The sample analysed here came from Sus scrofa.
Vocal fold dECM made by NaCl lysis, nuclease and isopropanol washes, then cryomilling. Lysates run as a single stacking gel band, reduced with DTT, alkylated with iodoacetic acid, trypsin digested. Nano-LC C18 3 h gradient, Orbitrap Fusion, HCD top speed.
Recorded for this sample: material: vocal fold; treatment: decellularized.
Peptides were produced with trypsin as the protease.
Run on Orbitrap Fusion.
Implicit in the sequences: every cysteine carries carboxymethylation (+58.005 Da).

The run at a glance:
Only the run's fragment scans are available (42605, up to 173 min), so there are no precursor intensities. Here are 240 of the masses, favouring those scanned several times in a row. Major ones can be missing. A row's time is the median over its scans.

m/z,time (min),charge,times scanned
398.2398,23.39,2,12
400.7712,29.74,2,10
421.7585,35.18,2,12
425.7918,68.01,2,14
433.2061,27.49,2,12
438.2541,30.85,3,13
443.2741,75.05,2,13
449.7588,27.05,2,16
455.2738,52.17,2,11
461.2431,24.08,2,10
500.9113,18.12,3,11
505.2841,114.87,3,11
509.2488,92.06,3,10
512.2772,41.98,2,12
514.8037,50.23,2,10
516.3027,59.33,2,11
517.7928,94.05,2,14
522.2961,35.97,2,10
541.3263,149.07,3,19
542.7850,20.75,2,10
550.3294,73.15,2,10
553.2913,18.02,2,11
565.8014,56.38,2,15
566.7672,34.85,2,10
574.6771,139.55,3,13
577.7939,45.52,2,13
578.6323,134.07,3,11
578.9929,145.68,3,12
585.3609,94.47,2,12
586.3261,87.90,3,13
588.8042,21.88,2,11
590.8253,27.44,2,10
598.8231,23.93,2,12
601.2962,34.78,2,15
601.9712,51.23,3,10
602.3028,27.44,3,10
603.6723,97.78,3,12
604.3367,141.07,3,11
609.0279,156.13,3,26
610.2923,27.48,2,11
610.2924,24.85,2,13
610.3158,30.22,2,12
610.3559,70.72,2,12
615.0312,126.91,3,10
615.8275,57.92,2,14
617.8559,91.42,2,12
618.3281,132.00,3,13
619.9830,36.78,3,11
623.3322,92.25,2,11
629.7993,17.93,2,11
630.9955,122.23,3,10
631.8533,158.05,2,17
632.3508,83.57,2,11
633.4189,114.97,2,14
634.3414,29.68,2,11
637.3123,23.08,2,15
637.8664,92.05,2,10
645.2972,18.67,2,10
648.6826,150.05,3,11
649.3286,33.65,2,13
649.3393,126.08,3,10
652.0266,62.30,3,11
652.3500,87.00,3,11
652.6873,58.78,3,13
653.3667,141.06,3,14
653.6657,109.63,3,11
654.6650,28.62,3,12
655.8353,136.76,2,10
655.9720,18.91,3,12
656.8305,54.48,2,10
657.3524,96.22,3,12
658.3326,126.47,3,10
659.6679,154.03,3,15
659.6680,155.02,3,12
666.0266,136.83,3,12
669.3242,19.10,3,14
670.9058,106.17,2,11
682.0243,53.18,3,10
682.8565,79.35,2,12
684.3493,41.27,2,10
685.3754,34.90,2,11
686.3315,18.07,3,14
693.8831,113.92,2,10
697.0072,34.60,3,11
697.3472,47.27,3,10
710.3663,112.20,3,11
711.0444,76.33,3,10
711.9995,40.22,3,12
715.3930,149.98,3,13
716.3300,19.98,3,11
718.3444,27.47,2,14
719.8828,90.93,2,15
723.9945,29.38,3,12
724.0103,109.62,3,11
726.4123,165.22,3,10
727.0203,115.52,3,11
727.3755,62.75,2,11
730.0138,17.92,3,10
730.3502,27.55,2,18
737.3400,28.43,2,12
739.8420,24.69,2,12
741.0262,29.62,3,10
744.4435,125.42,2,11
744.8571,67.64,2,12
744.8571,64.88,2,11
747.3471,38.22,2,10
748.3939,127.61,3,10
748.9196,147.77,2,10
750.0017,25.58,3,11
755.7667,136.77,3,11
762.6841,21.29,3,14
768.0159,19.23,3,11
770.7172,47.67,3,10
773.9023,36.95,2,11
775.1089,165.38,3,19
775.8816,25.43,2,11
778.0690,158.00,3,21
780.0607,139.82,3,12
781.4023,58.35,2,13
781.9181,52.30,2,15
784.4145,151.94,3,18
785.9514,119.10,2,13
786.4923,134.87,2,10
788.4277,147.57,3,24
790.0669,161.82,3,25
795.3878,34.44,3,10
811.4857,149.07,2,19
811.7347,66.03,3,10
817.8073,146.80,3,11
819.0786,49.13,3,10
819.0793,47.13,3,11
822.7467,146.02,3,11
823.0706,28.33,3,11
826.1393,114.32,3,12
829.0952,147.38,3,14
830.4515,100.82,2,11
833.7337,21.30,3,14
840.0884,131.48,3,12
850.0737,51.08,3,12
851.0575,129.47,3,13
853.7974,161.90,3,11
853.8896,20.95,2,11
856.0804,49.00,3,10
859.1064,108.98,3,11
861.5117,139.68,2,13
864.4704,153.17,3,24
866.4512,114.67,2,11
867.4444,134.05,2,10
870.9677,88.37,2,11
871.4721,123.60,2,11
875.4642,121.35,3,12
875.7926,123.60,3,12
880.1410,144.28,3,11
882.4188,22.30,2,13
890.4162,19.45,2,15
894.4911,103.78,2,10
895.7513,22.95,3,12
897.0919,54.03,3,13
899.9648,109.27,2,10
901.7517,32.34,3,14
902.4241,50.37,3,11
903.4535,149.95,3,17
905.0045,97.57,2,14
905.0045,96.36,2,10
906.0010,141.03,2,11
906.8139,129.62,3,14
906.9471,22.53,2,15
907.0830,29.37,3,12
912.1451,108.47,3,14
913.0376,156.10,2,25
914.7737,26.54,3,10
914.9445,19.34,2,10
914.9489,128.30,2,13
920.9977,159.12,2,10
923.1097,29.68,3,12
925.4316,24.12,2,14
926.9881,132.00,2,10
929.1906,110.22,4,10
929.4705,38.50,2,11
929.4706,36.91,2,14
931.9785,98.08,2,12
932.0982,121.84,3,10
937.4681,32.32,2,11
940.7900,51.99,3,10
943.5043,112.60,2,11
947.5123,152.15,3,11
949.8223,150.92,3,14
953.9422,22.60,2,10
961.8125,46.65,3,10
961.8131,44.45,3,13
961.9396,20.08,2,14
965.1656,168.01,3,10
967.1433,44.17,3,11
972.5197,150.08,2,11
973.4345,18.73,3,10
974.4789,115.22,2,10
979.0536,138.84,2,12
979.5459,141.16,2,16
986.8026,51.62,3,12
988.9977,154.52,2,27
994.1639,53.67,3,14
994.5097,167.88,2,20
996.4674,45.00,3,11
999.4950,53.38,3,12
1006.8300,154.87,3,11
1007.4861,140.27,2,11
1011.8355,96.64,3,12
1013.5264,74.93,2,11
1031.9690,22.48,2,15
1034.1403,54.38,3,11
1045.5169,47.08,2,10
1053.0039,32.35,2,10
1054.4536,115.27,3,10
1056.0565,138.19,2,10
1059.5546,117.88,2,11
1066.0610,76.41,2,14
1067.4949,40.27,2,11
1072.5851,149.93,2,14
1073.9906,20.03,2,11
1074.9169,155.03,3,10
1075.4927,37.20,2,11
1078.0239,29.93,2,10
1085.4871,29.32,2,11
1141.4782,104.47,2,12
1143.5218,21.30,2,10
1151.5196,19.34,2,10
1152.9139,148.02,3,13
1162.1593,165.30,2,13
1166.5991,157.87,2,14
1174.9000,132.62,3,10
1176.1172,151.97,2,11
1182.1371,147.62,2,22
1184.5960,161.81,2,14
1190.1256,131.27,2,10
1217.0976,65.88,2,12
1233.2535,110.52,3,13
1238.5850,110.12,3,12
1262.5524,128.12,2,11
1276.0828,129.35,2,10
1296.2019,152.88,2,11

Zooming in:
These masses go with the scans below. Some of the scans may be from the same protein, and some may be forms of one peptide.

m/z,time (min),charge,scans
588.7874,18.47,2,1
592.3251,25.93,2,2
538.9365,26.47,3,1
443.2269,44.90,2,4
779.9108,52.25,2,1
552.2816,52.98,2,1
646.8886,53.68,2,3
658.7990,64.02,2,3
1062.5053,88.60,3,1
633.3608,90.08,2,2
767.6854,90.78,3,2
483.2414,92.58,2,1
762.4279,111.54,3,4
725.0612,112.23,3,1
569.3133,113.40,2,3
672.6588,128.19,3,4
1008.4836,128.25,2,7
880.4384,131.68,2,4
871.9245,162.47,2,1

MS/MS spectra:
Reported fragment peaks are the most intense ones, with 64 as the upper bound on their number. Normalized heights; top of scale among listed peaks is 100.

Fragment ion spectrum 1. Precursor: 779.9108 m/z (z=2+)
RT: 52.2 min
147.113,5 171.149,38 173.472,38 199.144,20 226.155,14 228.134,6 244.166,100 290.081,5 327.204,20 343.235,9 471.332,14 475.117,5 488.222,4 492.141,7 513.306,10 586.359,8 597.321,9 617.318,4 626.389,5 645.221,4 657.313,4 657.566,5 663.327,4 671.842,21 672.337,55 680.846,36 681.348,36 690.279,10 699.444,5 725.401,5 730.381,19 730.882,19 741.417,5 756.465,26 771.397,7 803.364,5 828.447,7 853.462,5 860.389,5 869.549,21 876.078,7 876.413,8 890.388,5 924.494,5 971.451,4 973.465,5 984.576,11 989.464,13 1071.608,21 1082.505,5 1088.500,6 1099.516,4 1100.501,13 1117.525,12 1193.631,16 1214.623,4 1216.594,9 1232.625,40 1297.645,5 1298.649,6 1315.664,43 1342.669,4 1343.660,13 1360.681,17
What each peak is: y1 +K 147.113 | y2 +P 244.166 | y3 +V 343.235 | y4 +K 471.332 | y5 +D 586.359 | y6 +L 699.444 | y7 +G 756.465 | y8 +L 869.549 | y9 +D 984.576 | y10 +S 1071.608 | y11 +C 1232.625 | y12 +Q 1360.681 | y12^2+ 680.846 | y13^2+ +V 730.381 | b2 +VV 199.144 | b3 +Q 327.204 | b4 +C 488.222 | b6 +SD 690.279 | b7 +L 803.364 | b8 +G 860.389 | b9 +L 973.465 | b10 +D 1088.500 | b11 +K 1216.594 | b12 +V 1315.664 | y2-H2O 226.155 | y11-H2O 1214.623 | y12-H2O 1342.669 | y12-NH3 1343.660 | y12-H2O^2+ 671.842 | y12-NH3^2+ 672.337 | b12-H2O 1297.645 | a2 171.149 | precursor-NH3^2+ 771.397 | int(VQ) 228.134 | int(QC) 290.081 | int(QCSD) 492.141 | y12^2+ isotope 681.348 | y13^2+ isotope 730.882 | b12-H2O isotope 1298.649
Possible sequences: {"VVQCSDLGLDKVPK": "99%"}
Protein: Decorin (DCN, Q9XSD9)

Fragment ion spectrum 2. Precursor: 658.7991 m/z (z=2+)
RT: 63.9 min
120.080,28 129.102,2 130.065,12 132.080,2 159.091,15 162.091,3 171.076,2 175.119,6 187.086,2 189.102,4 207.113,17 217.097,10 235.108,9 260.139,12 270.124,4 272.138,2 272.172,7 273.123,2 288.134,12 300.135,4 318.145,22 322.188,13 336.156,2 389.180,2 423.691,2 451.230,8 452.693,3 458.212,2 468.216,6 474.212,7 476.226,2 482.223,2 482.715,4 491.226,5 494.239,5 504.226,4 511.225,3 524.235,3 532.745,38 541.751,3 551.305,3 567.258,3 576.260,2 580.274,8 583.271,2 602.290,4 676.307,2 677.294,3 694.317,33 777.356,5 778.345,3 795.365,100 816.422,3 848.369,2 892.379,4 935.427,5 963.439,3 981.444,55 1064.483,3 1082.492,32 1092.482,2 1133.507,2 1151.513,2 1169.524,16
What each peak is: y1 +R 175.119 | y2 +F 322.188 | y3 +E 451.230 | y4 +E 580.274 | y5 +N 694.317 | y6 +T 795.365 | y7 +W 981.444 | y7^2+ 491.226 | y8 +T 1082.492 | y8^2+ 541.751 | y9 +S 1169.524 | b2 +FS 235.108 | b3 +T 336.156 | y5-H2O 676.307 | y5-NH3 677.294 | y6-H2O 777.356 | y6-NH3 778.345 | y6-H2O^2+ 389.180 | y7-H2O 963.439 | y7-H2O^2+ 482.223 | y7-NH3^2+ 482.715 | y8-H2O 1064.483 | y8-H2O^2+ 532.745 | y9-H2O 1151.513 | y9-H2O^2+ 576.260 | b2-H2O 217.097 | b3-H2O 318.145 | b4-H2O 504.226 | a2 207.113 | int(TW-CO) 260.139 | int(TW-H2O) 270.124 | int(TW) 288.134 | imm F 120.080 | imm W 159.091
Possible sequences: {"FSTWTNEEFR": "99%"}
Protein: Epoxide hydrolase 1 (EPHX1, P79381)

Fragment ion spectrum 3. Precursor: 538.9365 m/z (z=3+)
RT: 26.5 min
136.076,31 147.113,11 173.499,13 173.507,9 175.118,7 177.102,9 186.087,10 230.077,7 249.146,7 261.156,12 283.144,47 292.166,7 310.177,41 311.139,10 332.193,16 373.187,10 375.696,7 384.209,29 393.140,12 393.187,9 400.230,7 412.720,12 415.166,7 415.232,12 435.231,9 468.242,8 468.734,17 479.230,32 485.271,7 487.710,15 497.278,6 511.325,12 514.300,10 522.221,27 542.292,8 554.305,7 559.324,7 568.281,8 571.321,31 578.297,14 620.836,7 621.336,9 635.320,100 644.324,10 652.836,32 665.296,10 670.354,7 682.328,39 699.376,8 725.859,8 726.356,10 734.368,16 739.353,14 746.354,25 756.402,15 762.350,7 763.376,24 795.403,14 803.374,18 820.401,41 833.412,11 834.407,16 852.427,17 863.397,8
What each peak is: y1 +K 147.113 | y2 +N 261.156 | y3 +A 332.193 | y4 +M(ox) 479.230 | y5 +V 578.297 | y6 +G 635.320 | y7 +Q 763.376 | y8 +G 820.401 | y12^2+ 652.836 | y13^2+ +Y 734.368 | b2 +FY 311.139 | b4 +KE 568.281 | b6 +NL 795.403 | b7 +G 852.427 | y4-CH4SO 415.232 | y5-CH4SO 514.300 | y6-CH4SO 571.321 | y7-CH4SO 699.376 | y7-NH3 746.354 | y8-CH4SO 756.402 | y8-NH3 803.374 | y12-CH4SO^2+ 620.836 | y12-NH3^2+ 644.324 | y13-NH3^2+ 725.859 | b5-NH3 665.296 | a2 283.144 | int(GQ) 186.087 | int(YK) 292.166 | int(KENL) 485.271 | imm Y 136.076 | y12-CH4SO^2+ isotope 621.336 | y13-NH3^2+ isotope 726.356
Possible sequences: {"FYKENLGQGVM(ox)ANK": "99%"}
Protein: Epoxide hydrolase 1 (EPHX1, P79381)

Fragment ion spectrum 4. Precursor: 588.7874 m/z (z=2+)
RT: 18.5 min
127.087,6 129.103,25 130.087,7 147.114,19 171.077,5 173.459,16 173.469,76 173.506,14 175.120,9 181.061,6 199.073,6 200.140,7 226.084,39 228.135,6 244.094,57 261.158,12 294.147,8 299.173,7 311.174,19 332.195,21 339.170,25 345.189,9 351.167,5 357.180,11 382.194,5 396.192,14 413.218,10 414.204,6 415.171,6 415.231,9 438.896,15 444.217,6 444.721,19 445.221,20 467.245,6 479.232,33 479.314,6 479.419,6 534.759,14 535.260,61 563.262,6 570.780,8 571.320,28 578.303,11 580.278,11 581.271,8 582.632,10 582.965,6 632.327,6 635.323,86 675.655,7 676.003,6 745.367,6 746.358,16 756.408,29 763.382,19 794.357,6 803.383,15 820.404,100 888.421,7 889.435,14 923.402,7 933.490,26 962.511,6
Relative to scan 3, the neutral mass is about 438.23 Da lighter. The peaks in common include that scan's y1, y2, y3, y4, y5, y6, y7 and y8. Shifted by that mass: scan 3's b6 to 357.180 (b3 here), b7 to 414.204 (b4 here).
What each peak is: y1 +K 147.114 | y2 +N 261.158 | y3 +A 332.195 | y4 +M(ox) 479.232 | y5 +V 578.303 | y6 +G 635.323 | y7 +Q 763.382 | y7^2+ 382.194 | y8 +G 820.404 | y9 +L 933.490 | y9^2+ 467.245 | b2 +EN 244.094 | b3 +L 357.180 | b4 +G 414.204 | y1-H2O 129.103 | y1-NH3 130.087 | y4-CH4SO 415.231 | y6-CH4SO 571.320 | y7-NH3 746.358 | y8-CH4SO 756.408 | y8-NH3 803.383 | b2-H2O 226.084 | b3-H2O 339.170 | b4-H2O 396.192 | b6-H2O 581.271 | precursor-NH3^2+ 580.278 | int(NL-CO) 200.140 | int(NL) 228.135 | int(LGQ) 299.173 | int(NLGQ) 413.218
Possible sequences: {"ENLGQGVM(ox)ANK": "99%"}
Protein: Epoxide hydrolase 1 (EPHX1, P79381)

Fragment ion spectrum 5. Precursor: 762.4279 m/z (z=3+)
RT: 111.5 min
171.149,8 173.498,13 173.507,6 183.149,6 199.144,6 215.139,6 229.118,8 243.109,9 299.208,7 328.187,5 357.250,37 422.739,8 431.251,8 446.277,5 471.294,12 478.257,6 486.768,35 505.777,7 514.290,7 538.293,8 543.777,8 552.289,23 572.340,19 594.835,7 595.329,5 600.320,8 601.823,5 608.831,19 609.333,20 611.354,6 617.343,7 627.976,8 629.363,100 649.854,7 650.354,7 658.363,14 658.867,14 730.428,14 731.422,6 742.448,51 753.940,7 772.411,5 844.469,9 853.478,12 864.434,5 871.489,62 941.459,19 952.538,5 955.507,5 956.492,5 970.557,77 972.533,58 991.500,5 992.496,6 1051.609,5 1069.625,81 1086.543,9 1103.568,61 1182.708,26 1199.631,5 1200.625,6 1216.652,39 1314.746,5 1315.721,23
What each peak is: y3 +PLK 357.250 | y4 +N 471.294 | y5 +T 572.340 | y6 +G 629.363 | y7 +L 742.448 | y8 +E 871.489 | y9 +V 970.557 | y10 +V 1069.625 | y11 +I 1182.708 | b3 +KAV 299.208 | b4 +F 446.277 | b6 +NG 617.343 | b7 +L 730.428 | b8 +N 844.469 | b8^2+ 422.739 | b9 +Q 972.533 | b9^2+ 486.768 | b10 +M 1103.568 | b10^2+ 552.289 | b11 +I 1216.652 | b11^2+ 608.831 | b12 +V 1315.721 | b12^2+ 658.363 | y6-H2O 611.354 | y8-H2O 853.478 | y10-H2O 1051.609 | b6-NH3 600.320 | b9-NH3 955.507 | b9-NH3^2+ 478.257 | b10-NH3 1086.543 | b10-NH3^2+ 543.777 | b11-NH3 1199.631 | b12-NH3^2+ 649.854 | int(VV-CO) 171.149 | int(VV) 199.144 | int(VE) 229.118 | int(NQ) 243.109 | int(VVE) 328.187 | b11^2+ isotope 609.333 | b12-NH3^2+ isotope 650.354 | b12^2+ isotope 658.867 | b11-NH3 isotope 1200.625
Possible sequences: {"KAVFNGLNQMIVVELGTNPLK": "99%"}
Protein: Decorin (DCN, Q9XSD9)

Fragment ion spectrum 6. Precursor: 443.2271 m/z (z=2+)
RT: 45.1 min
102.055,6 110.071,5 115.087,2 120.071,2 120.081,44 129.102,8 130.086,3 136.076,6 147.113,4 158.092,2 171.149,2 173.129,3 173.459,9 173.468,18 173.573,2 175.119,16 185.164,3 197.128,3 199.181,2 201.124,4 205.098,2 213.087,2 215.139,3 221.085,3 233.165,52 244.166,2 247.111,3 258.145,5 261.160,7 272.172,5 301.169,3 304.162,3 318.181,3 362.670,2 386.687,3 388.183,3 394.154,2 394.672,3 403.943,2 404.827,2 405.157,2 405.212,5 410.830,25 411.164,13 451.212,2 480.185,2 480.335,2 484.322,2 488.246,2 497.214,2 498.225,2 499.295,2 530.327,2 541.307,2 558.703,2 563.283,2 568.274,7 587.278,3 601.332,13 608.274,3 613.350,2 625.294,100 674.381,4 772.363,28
What each peak is: y1 +R 175.119 | y2 +E 304.162 | y3 +T 405.212 | y4 +Y 568.274 | y5 +G 625.294 | y6 +F 772.363 | y6^2+ 386.687 | b2 +LF 261.160 | b3 +G 318.181 | y1-NH3 158.092 | y3-NH3 388.183 | y5-NH3 608.274 | a2 233.165 | int(FG) 205.098 | imm E 102.055 | imm F 120.081 | imm Y 136.076
Possible sequences: {"LFGYTER": "99%"}
Protein: Epoxide hydrolase 1 (EPHX1, P79381)

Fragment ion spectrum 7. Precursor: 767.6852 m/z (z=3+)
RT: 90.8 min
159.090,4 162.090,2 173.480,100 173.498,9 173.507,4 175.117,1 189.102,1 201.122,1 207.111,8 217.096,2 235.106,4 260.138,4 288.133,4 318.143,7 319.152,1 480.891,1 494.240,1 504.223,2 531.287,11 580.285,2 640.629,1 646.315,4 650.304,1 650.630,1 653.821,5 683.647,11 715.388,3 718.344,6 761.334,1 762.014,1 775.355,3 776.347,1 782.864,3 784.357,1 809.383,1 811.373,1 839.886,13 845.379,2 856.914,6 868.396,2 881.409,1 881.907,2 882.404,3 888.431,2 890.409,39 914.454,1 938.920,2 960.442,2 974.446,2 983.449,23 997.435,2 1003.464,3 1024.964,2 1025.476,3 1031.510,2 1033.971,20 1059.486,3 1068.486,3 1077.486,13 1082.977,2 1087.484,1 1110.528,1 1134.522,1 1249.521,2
Relative to scan 2, this peptide measures about 984.45 Da heavier. Shared peaks include scan 2's b2 and y1. Moved by the same mass, divided by the ion's charge: that scan's y7^2+ to 983.449 (y16^2+ here), y8^2+ to 1033.971 (y17^2+ here).
What each peak is: y1 +R 175.117 | y5 531.287 | y6 +D 646.315 | y7 +E 775.355 | y8 +L 888.431 | y9 +D 1003.464 | y10^2+ +R 580.285 | y11^2+ +F 653.821 | y12^2+ +E 718.344 | y13^2+ +E 782.864 | y14^2+ +N 839.886 | y15^2+ +T 890.409 | y16^2+ +W 983.449 | y17^2+ +T 1033.971 | y18^2+ +S 1077.486 | b2 +FS 235.106 | y15-H2O^2+ 881.409 | y16-H2O^2+ 974.446 | y17-H2O^2+ 1024.964 | y18-H2O^2+ 1068.486 | b2-H2O 217.096 | b3-H2O 318.143 | b4-H2O 504.223 | a2 207.111 | precursor-NH3^3+ 762.014 | int(TW-CO) 260.138 | int(TW) 288.133 | imm W 159.090 | y15-H2O^2+ isotope 881.907
Possible sequences: {"FSTWTNEEFRDLEDGGLER": "99%"}
Protein: Epoxide hydrolase 1 (EPHX1, P79381)

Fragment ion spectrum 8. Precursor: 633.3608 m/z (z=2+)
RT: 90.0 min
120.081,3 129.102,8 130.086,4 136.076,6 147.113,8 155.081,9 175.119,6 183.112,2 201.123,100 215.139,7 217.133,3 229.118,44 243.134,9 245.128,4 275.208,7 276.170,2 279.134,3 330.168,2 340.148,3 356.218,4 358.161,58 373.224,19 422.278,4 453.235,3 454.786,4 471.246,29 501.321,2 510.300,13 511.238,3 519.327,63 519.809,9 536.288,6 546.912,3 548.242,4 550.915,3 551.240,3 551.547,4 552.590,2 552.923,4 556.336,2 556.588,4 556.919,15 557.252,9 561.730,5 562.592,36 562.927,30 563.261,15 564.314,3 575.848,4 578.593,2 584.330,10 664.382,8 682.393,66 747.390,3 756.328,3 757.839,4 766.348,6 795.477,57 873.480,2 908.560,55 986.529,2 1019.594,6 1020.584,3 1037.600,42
What each peak is: y1 +K 147.113 | y2 +K 275.208 | y3 +F 422.278 | y4 +P 519.327 | y5 +Y 682.393 | y6 +L 795.477 | y7 +L 908.560 | y7^2+ 454.786 | y8 +E 1037.600 | y9^2+ +L 575.848 | b2 +DL 229.118 | b3 +E 358.161 | b4 +L 471.246 | b5 +L 584.330 | b6 +Y 747.390 | y1-H2O 129.102 | y1-NH3 130.086 | y4-H2O 501.321 | y8-H2O 1019.594 | y8-NH3 1020.584 | y8-H2O^2+ 510.300 | b3-H2O 340.148 | b4-H2O 453.235 | a2 201.123 | a3 330.168 | a5 556.336 | int(LE-CO) 215.139 | int(PF-CO) 217.133 | int(LE) 243.134 | int(PF) 245.128 | int(FK) 276.170 | int(LEL) 356.218 | int(PFK) 373.224 | int(YPFK) 536.288 | imm F 120.081 | imm Y 136.076
Possible sequences: {"DLELLYPFKK": "99%"}
Protein: Epoxide hydrolase 1 (EPHX1, P79381)

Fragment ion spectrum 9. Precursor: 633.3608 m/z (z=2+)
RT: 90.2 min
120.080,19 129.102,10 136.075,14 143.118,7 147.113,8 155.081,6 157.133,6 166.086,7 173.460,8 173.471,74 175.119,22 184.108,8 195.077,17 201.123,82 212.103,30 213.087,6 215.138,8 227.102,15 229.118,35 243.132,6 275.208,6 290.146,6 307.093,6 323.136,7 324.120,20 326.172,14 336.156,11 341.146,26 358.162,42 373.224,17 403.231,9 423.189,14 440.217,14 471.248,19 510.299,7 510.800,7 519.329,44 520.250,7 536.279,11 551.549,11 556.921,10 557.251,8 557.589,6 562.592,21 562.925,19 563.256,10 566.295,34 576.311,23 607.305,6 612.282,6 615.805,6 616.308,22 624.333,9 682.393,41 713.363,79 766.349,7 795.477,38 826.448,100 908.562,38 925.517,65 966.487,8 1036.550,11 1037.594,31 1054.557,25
The same precursor as scan 8 and at about the same time. The peaks in common include that scan's b4, y1, y2, y4, y5, y6, y7 and y8.
What each peak is: y1 +K 147.113 | y2 +K 275.208 | y4 +PF 519.329 | y5 +Y 682.393 | y6 +L 795.477 | y7 +L 908.562 | y8 +E 1037.594 | b2 +DL 229.118 | b3 +E 358.162 | b4 +L 471.248 | y1-H2O 129.102 | y8-H2O^2+ 510.299 | a2 201.123 | int(LE-CO) 215.138 | int(LE) 243.132 | int(PFK) 373.224 | imm F 120.080 | imm Y 136.075 | y8-H2O^2+ isotope 510.800
Possible sequences: {"DLELLYPFKK": "99%"}
Protein: Epoxide hydrolase 1 (EPHX1, P79381)
Apparently also in the isolation window: NPEVLFYLDR, charge 2, m/z 633.33; its peaks: y1 175.119 | b2 212.103 | y2 290.146 | b3 341.146 | y3 403.231 | b4 440.217 | y4 566.295 | y5 713.363 | y6 826.448 | y7 925.517 | y8 1054.557

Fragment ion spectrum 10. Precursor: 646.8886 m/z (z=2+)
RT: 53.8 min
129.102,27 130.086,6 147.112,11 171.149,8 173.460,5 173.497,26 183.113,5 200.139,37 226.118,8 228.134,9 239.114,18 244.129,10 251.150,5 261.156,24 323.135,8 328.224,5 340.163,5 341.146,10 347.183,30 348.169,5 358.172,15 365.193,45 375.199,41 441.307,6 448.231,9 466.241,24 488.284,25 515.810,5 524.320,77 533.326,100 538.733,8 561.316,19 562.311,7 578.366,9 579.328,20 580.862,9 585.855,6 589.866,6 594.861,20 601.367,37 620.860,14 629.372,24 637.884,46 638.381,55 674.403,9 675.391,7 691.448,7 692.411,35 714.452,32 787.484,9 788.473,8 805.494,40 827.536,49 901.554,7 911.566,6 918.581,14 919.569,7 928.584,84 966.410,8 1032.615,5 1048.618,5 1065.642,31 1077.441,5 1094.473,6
What each peak is: y1 +K 147.112 | y2 +N 261.156 | y3 +N 375.199 | y4 +I 488.284 | y5 +L 601.367 | y6 +I 714.452 | y7 +L 827.536 | y8 +T 928.584 | y9 +H 1065.642 | y9^2+ 533.326 | y10^2+ +L 589.866 | b2 +NL 228.134 | b3 +H 365.193 | b4 +T 466.241 | b5 +L 579.328 | b6 +I 692.411 | b7 +L 805.494 | b8 +I 918.581 | b9 +N 1032.615 | y1-H2O 129.102 | y1-NH3 130.086 | y2-NH3 244.129 | y3-NH3 358.172 | y8-NH3 911.566 | y9-NH3 1048.618 | y9-H2O^2+ 524.320 | y10-H2O^2+ 580.862 | b3-H2O 347.183 | b3-NH3 348.169 | b4-H2O 448.231 | b5-H2O 561.316 | b6-H2O 674.403 | b7-H2O 787.484 | b7-NH3 788.473 | b8-NH3 901.554 | a2 200.139 | precursor-H2O^2+ 637.884 | precursor-NH3^2+ 638.381 | int(HT) 239.114 | int(LH) 251.150 | int(TLI) 328.224 | int(TLIL) 441.307
Possible sequences: {"NLHTLILINNK": "99%"}
Protein: Decorin (DCN, Q9XSD9)

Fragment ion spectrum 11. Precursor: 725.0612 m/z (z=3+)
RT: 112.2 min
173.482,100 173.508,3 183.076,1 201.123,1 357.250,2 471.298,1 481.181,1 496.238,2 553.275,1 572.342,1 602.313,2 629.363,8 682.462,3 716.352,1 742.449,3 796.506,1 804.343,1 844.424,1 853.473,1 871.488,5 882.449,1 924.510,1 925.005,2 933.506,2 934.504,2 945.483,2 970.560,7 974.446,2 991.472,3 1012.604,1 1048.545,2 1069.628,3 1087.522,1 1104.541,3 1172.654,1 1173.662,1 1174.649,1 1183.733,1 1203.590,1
Against scan 5, this peptide measures about 112.10 Da lighter. The peaks in common include scan 5's y3, y4, y5, y6, y7, y8, y9 and y10. Moved by the same mass: that scan's b10 to 991.472 (b9 here), b11 to 1104.541 (b10 here).
What each peak is: y3 +PLK 357.250 | y4 +N 471.298 | y5 +T 572.342 | y6 +G 629.363 | y7 +L 742.449 | y8 +E 871.488 | y9 +V 970.560 | y10 +V 1069.628 | b8 844.424 | b9 +M(ox) 991.472 | b10 +I 1104.541 | y8-H2O 853.473 | b9-NH3 974.446 | b10-NH3 1087.522
Possible sequences: {"AVFNGLNQM(ox)IVVELGTNPLK": "99%"}
Protein: Decorin (DCN, Q9XSD9)

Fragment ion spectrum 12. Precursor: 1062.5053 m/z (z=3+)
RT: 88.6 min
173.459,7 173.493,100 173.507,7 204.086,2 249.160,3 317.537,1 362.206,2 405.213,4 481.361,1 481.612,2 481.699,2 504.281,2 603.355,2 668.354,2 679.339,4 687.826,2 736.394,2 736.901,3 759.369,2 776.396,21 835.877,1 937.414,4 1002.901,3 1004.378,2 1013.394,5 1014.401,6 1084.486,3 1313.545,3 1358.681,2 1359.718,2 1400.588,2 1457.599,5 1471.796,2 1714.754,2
What each peak is: y3 +NTK 362.206 | y6 +PGY 679.339 | y7 +P 776.396 | y8 +C 937.414 | y9 +F 1084.486 | y11 +ND 1313.545 | y12 +S 1400.588 | y13 +G 1457.599 | y16 +SAV 1714.754 | b3 +YIQ 405.213 | b4 +V 504.281 | b5 +V 603.355 | b11 1358.681 | b12 +I 1471.796 | b12^2+ 736.394 | y7-NH3 759.369 | a2 249.160 | b12^2+ isotope 736.901
Possible sequences: {"YIQVVYLHNNNISAVGSNDFCPPGYNTK": "90%"}
Protein: Decorin (DCN, Q9XSD9)

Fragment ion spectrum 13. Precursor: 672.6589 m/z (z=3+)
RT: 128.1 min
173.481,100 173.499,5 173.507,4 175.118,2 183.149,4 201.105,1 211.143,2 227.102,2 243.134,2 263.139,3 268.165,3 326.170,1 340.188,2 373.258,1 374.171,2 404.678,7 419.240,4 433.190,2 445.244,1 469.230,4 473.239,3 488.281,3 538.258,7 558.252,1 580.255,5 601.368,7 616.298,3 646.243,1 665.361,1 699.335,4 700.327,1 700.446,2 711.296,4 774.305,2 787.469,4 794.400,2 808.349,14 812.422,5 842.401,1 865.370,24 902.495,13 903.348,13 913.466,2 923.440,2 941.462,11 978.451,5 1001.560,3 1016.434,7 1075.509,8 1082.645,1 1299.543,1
What each peak is: y1 +R 175.118 | y3 +PF 419.240 | y4 +C 580.255 | y5 +M 711.296 | y6 +P 808.349 | y6^2+ 404.678 | y7 +G 865.370 | y7^2+ 433.190 | y8 +L 978.451 | y9 +P 1075.509 | y9^2+ 538.258 | b3 +FPE 374.171 | b4 +V 473.239 | b6 +PE 699.335 | b7 +L 812.422 | b8 +E 941.462 | a4 445.244 | a8 913.466 | int(PLG) 268.165 | int(PEV) 326.170 | int(PEL) 340.188 | int(PELE) 469.230
Possible sequences: {"FPEVPELEPLGPMCPFR": "99%"}
Protein: Decorin (DCN, Q9XSD9)

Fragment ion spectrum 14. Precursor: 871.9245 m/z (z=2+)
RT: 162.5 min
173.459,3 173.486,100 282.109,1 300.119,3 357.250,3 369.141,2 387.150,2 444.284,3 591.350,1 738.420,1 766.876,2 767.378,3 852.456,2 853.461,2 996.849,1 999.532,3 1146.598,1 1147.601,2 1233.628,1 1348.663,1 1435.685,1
What each peak is: y3 +PLK 357.250 | y4 +S 444.284 | y5 +F 591.350 | y6 +F 738.420 | y7 +N 852.456 | y8 +F 999.532 | y9 +F 1146.598 | y10 +S 1233.628 | y11 +D 1348.663 | y12 +S 1435.685 | y13^2+ +P 766.876 | y13^2+ isotope 767.378
Possible sequences: {"(pyro)-QVPSDSFFNFFSPLK": "90%"}
Protein: Nucleosome assembly protein 1 like 4 (NAP1L4, A0A5G2QGC0)

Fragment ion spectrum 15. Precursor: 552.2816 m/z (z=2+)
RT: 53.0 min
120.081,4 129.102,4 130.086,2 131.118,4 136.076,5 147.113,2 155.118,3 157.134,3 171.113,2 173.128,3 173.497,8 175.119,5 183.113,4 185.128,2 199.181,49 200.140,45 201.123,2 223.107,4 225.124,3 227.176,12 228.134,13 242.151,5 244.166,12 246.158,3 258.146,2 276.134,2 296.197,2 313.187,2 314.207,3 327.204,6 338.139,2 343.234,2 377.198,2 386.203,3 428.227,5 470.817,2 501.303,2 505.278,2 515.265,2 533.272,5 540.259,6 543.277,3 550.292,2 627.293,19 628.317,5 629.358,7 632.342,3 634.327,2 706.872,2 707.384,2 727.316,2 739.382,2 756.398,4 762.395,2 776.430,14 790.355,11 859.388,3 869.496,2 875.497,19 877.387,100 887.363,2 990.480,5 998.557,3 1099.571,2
What each peak is: y1 +R 175.119 | y2 +A 246.158 | y3 +M 377.198 | y4 +Y 540.259 | y5 +S 627.293 | y6 +Y 790.355 | y7 +S 877.387 | y8 +I 990.480 | b2 +LI 227.176 | b3 +S 314.207 | b3-H2O 296.197 | a2 199.181 | precursor-H2O^2+ 543.277 | int(IS-CO) 173.128 | int(IS-H2O) 183.113 | int(IS) 201.123 | imm Y 136.076
Possible sequences: {"LISYSYMAR": "99%"}
Protein: Epoxide hydrolase 1 (EPHX1, P79381)

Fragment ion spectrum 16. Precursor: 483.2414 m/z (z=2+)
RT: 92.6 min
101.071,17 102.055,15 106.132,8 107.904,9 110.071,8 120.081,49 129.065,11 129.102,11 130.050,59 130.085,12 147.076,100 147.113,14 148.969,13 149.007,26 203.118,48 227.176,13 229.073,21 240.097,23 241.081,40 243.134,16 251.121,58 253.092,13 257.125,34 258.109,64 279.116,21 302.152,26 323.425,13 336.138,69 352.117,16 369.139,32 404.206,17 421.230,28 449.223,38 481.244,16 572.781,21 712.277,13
What each peak is: y1 +Q 147.076 | b2 +FM 279.116 | b3 +G 336.138 | b4 +L 449.223 | y1-H2O 129.065 | y1-NH3 130.050 | y2-H2O 257.125 | y2-NH3 258.109 | a2 251.121 | int(LL) 227.176 | int(LE) 243.134 | int(MGL) 302.152 | imm Q 101.071 | imm E 102.055 | imm F 120.081
Possible sequences: {"FMGLLEQQ": "95%"}
Protein: Epoxide hydrolase 1 (EPHX1, P79381)

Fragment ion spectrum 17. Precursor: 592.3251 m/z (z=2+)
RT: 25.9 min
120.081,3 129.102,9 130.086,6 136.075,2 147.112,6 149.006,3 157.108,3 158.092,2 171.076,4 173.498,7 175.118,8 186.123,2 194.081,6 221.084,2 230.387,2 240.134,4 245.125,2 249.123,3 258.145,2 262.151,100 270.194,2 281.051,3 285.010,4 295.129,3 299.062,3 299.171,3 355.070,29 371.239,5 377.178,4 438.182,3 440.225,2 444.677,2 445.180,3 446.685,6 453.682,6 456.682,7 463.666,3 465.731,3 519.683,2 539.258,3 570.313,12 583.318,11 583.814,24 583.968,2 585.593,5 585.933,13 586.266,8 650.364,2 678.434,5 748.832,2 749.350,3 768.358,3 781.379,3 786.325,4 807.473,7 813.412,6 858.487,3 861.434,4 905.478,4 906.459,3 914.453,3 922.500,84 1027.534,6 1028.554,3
What each peak is: y1 +R 175.118 | y2 +S 262.151 | y3 +D 377.178 | y7 813.412 | y8 +T 914.453 | y9 +L 1027.534 | b2 +RL 270.194 | b3 +T 371.239 | b6 +PPL 678.434 | b7 +E 807.473 | b8 +D 922.500 | y1-H2O 157.108 | y1-NH3 158.092 | y2-NH3 245.125 | b8-NH3 905.478 | precursor-H2O^2+ 583.318 | precursor-NH3^2+ 583.814
Possible sequences: {"RLTPPLEDSR": "99%"}
Protein: Epoxide hydrolase 1 (EPHX1, P79381)

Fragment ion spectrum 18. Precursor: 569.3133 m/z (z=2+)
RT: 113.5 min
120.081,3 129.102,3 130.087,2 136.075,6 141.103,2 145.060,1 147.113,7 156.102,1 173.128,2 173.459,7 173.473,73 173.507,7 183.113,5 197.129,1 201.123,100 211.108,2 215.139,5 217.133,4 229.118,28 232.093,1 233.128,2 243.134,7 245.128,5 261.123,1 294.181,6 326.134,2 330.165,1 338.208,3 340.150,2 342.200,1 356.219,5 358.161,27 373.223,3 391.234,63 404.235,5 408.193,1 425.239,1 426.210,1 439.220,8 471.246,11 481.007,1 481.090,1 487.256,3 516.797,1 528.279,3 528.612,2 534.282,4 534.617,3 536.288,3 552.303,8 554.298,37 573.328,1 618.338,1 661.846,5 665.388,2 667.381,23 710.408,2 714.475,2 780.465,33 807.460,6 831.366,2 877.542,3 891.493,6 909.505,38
Compared with scan 8, this peptide measures about 128.10 Da lighter. Shared peaks include that scan's b2, b3, b4 and y1. Shifted by that mass: that scan's y3 to 294.181 (y2 here), y4 to 391.234 (y3 here), y5 to 554.298 (y4 here), y6 to 667.381 (y5 here), y7 to 780.465 (y6 here).
What each peak is: y1 +K 147.113 | y2 +F 294.181 | y3 +P 391.234 | y4 +Y 554.298 | y5 +L 667.381 | y6 +L 780.465 | y7 +E 909.505 | b2 +DL 229.118 | b3 +E 358.161 | b4 +L 471.246 | y1-H2O 129.102 | y1-NH3 130.087 | y3-H2O 373.223 | y4-H2O 536.288 | y7-H2O 891.493 | b2-H2O 211.108 | b3-H2O 340.150 | a2 201.123 | a3 330.165 | int(LE-CO) 215.139 | int(PF-CO) 217.133 | int(YP-CO) 233.128 | int(LE) 243.134 | int(PF) 245.128 | int(YP) 261.123 | int(LEL-H2O) 338.208 | int(LEL) 356.219 | int(YPF) 408.193 | imm F 120.081 | imm Y 136.075
Possible sequences: {"DLELLYPFK": "99%"}
Protein: Epoxide hydrolase 1 (EPHX1, P79381)

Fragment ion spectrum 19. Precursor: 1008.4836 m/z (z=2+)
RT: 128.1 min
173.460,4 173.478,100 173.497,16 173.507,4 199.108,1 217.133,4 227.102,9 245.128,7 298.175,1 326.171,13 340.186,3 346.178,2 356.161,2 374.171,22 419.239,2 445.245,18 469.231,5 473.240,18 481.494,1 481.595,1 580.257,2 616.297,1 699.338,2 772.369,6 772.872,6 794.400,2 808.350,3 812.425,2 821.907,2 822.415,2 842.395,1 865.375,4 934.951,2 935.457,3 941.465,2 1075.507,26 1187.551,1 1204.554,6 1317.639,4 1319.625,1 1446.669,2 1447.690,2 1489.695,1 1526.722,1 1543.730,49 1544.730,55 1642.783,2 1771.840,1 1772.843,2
Same neutral mass as scan 13, at another charge and at about the same time. The peaks in common include scan 13's b6, b7, b8, y3, y4, y6, y7 and y9.
What each peak is: y3 +PFR 419.239 | y4 +C 580.257 | y6 +PM 808.350 | y7 +G 865.375 | y9 +PL 1075.507 | y10 +E 1204.554 | y11 +L 1317.639 | y12 +E 1446.669 | y13 +P 1543.730 | y13^2+ 772.369 | y14 +V 1642.783 | y14^2+ 821.907 | y15 +E 1771.840 | y16^2+ +P 934.951 | b2 +FP 245.128 | b3 +E 374.171 | b4 +V 473.240 | b6 +PE 699.338 | b7 +L 812.425 | b8 +E 941.465 | y13-NH3 1526.722 | b3-H2O 356.161 | b7-H2O 794.400 | a2 217.133 | a3 346.178 | a4 445.245 | int(PE-CO) 199.108 | int(PE) 227.102 | int(PEV) 326.171 | int(PEL) 340.186 | int(PELE) 469.231 | y13^2+ isotope 772.872 | y14^2+ isotope 822.415 | y16^2+ isotope 935.457 | y13 isotope 1544.730 | y15 isotope 1772.843
Possible sequences: {"FPEVPELEPLGPMCPFR": "99%"}
Protein: Decorin (DCN, Q9XSD9)

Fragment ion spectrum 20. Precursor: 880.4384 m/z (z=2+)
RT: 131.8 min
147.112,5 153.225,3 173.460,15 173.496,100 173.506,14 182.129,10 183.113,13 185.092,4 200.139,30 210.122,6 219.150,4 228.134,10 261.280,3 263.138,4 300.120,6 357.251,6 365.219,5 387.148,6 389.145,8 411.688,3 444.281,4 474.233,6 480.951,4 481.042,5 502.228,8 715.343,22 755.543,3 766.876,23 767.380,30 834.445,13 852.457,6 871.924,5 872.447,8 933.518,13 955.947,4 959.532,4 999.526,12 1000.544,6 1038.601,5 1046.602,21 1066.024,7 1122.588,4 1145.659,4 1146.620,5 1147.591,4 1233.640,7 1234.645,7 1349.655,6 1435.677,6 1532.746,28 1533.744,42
Relative to scan 14, the neutral mass is about 17.03 Da heavier. The peaks in common include scan 14's y3, y4, y7, y8, y9, y10, y12 and y13^2+.
What each peak is: y1 +K 147.112 | y3 +PL 357.251 | y4 +S 444.281 | y7 +NFF 852.457 | y8 +F 999.526 | y9 +F 1146.620 | y10 +S 1233.640 | y12 +SD 1435.677 | y13 +P 1532.746 | y13^2+ 766.876 | b2 +QV 228.134 | y7-H2O 834.445 | b2-H2O 210.122 | a2 200.139 | precursor-NH3^2+ 871.924 | int(PSD) 300.120 | int(PSDS) 387.148 | y13^2+ isotope 767.380 | y10 isotope 1234.645 | y13 isotope 1533.744
Possible sequences: {"QVPSDSFFNFFSPLK": "99%"}
Protein: Nucleosome assembly protein 1 like 4 (NAP1L4, A0A5G2QGC0)

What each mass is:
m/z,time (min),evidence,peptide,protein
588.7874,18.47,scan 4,ENLGQGVM(ox)ANK,EPHX1
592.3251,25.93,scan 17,RLTPPLEDSR,EPHX1
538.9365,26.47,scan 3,FYKENLGQGVM(ox)ANK,EPHX1
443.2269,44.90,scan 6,LFGYTER,EPHX1
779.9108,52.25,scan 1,VVQCSDLGLDKVPK,DCN
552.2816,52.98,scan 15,LISYSYMAR,EPHX1
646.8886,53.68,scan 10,NLHTLILINNK,DCN
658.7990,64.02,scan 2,FSTWTNEEFR,EPHX1
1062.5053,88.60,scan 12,YIQVVYLHNNNISAVGSNDFCPPGYNTK,DCN
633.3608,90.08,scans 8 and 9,DLELLYPFKK,EPHX1
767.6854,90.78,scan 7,FSTWTNEEFRDLEDGGLER,EPHX1
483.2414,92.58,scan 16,FMGLLEQQ,EPHX1
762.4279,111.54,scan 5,KAVFNGLNQMIVVELGTNPLK,DCN
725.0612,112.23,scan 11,AVFNGLNQM(ox)IVVELGTNPLK,DCN
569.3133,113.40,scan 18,DLELLYPFK,EPHX1
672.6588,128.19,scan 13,FPEVPELEPLGPMCPFR,DCN
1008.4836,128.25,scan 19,FPEVPELEPLGPMCPFR,DCN
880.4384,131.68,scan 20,QVPSDSFFNFFSPLK,NAP1L4
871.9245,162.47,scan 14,(pyro)-QVPSDSFFNFFSPLK,NAP1L4

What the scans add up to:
- Scans 1, 5, 10, 11, 12, 13 and 19: 6 peptides of Decorin (DCN, Q9XSD9). These scans cover residues 42-58, 65-78, 107-117, 168-188 and 294-321 of its 360 residues.
- Scans 2, 3, 4, 6, 7, 8, 9, 15, 16, 17 and 18: 10 peptides of Epoxide hydrolase 1 (EPHX1, P79381). These scans cover residues 71-80, 271-287, 328-346, 372-385, 419-427 and 447-454 of its 454 residues.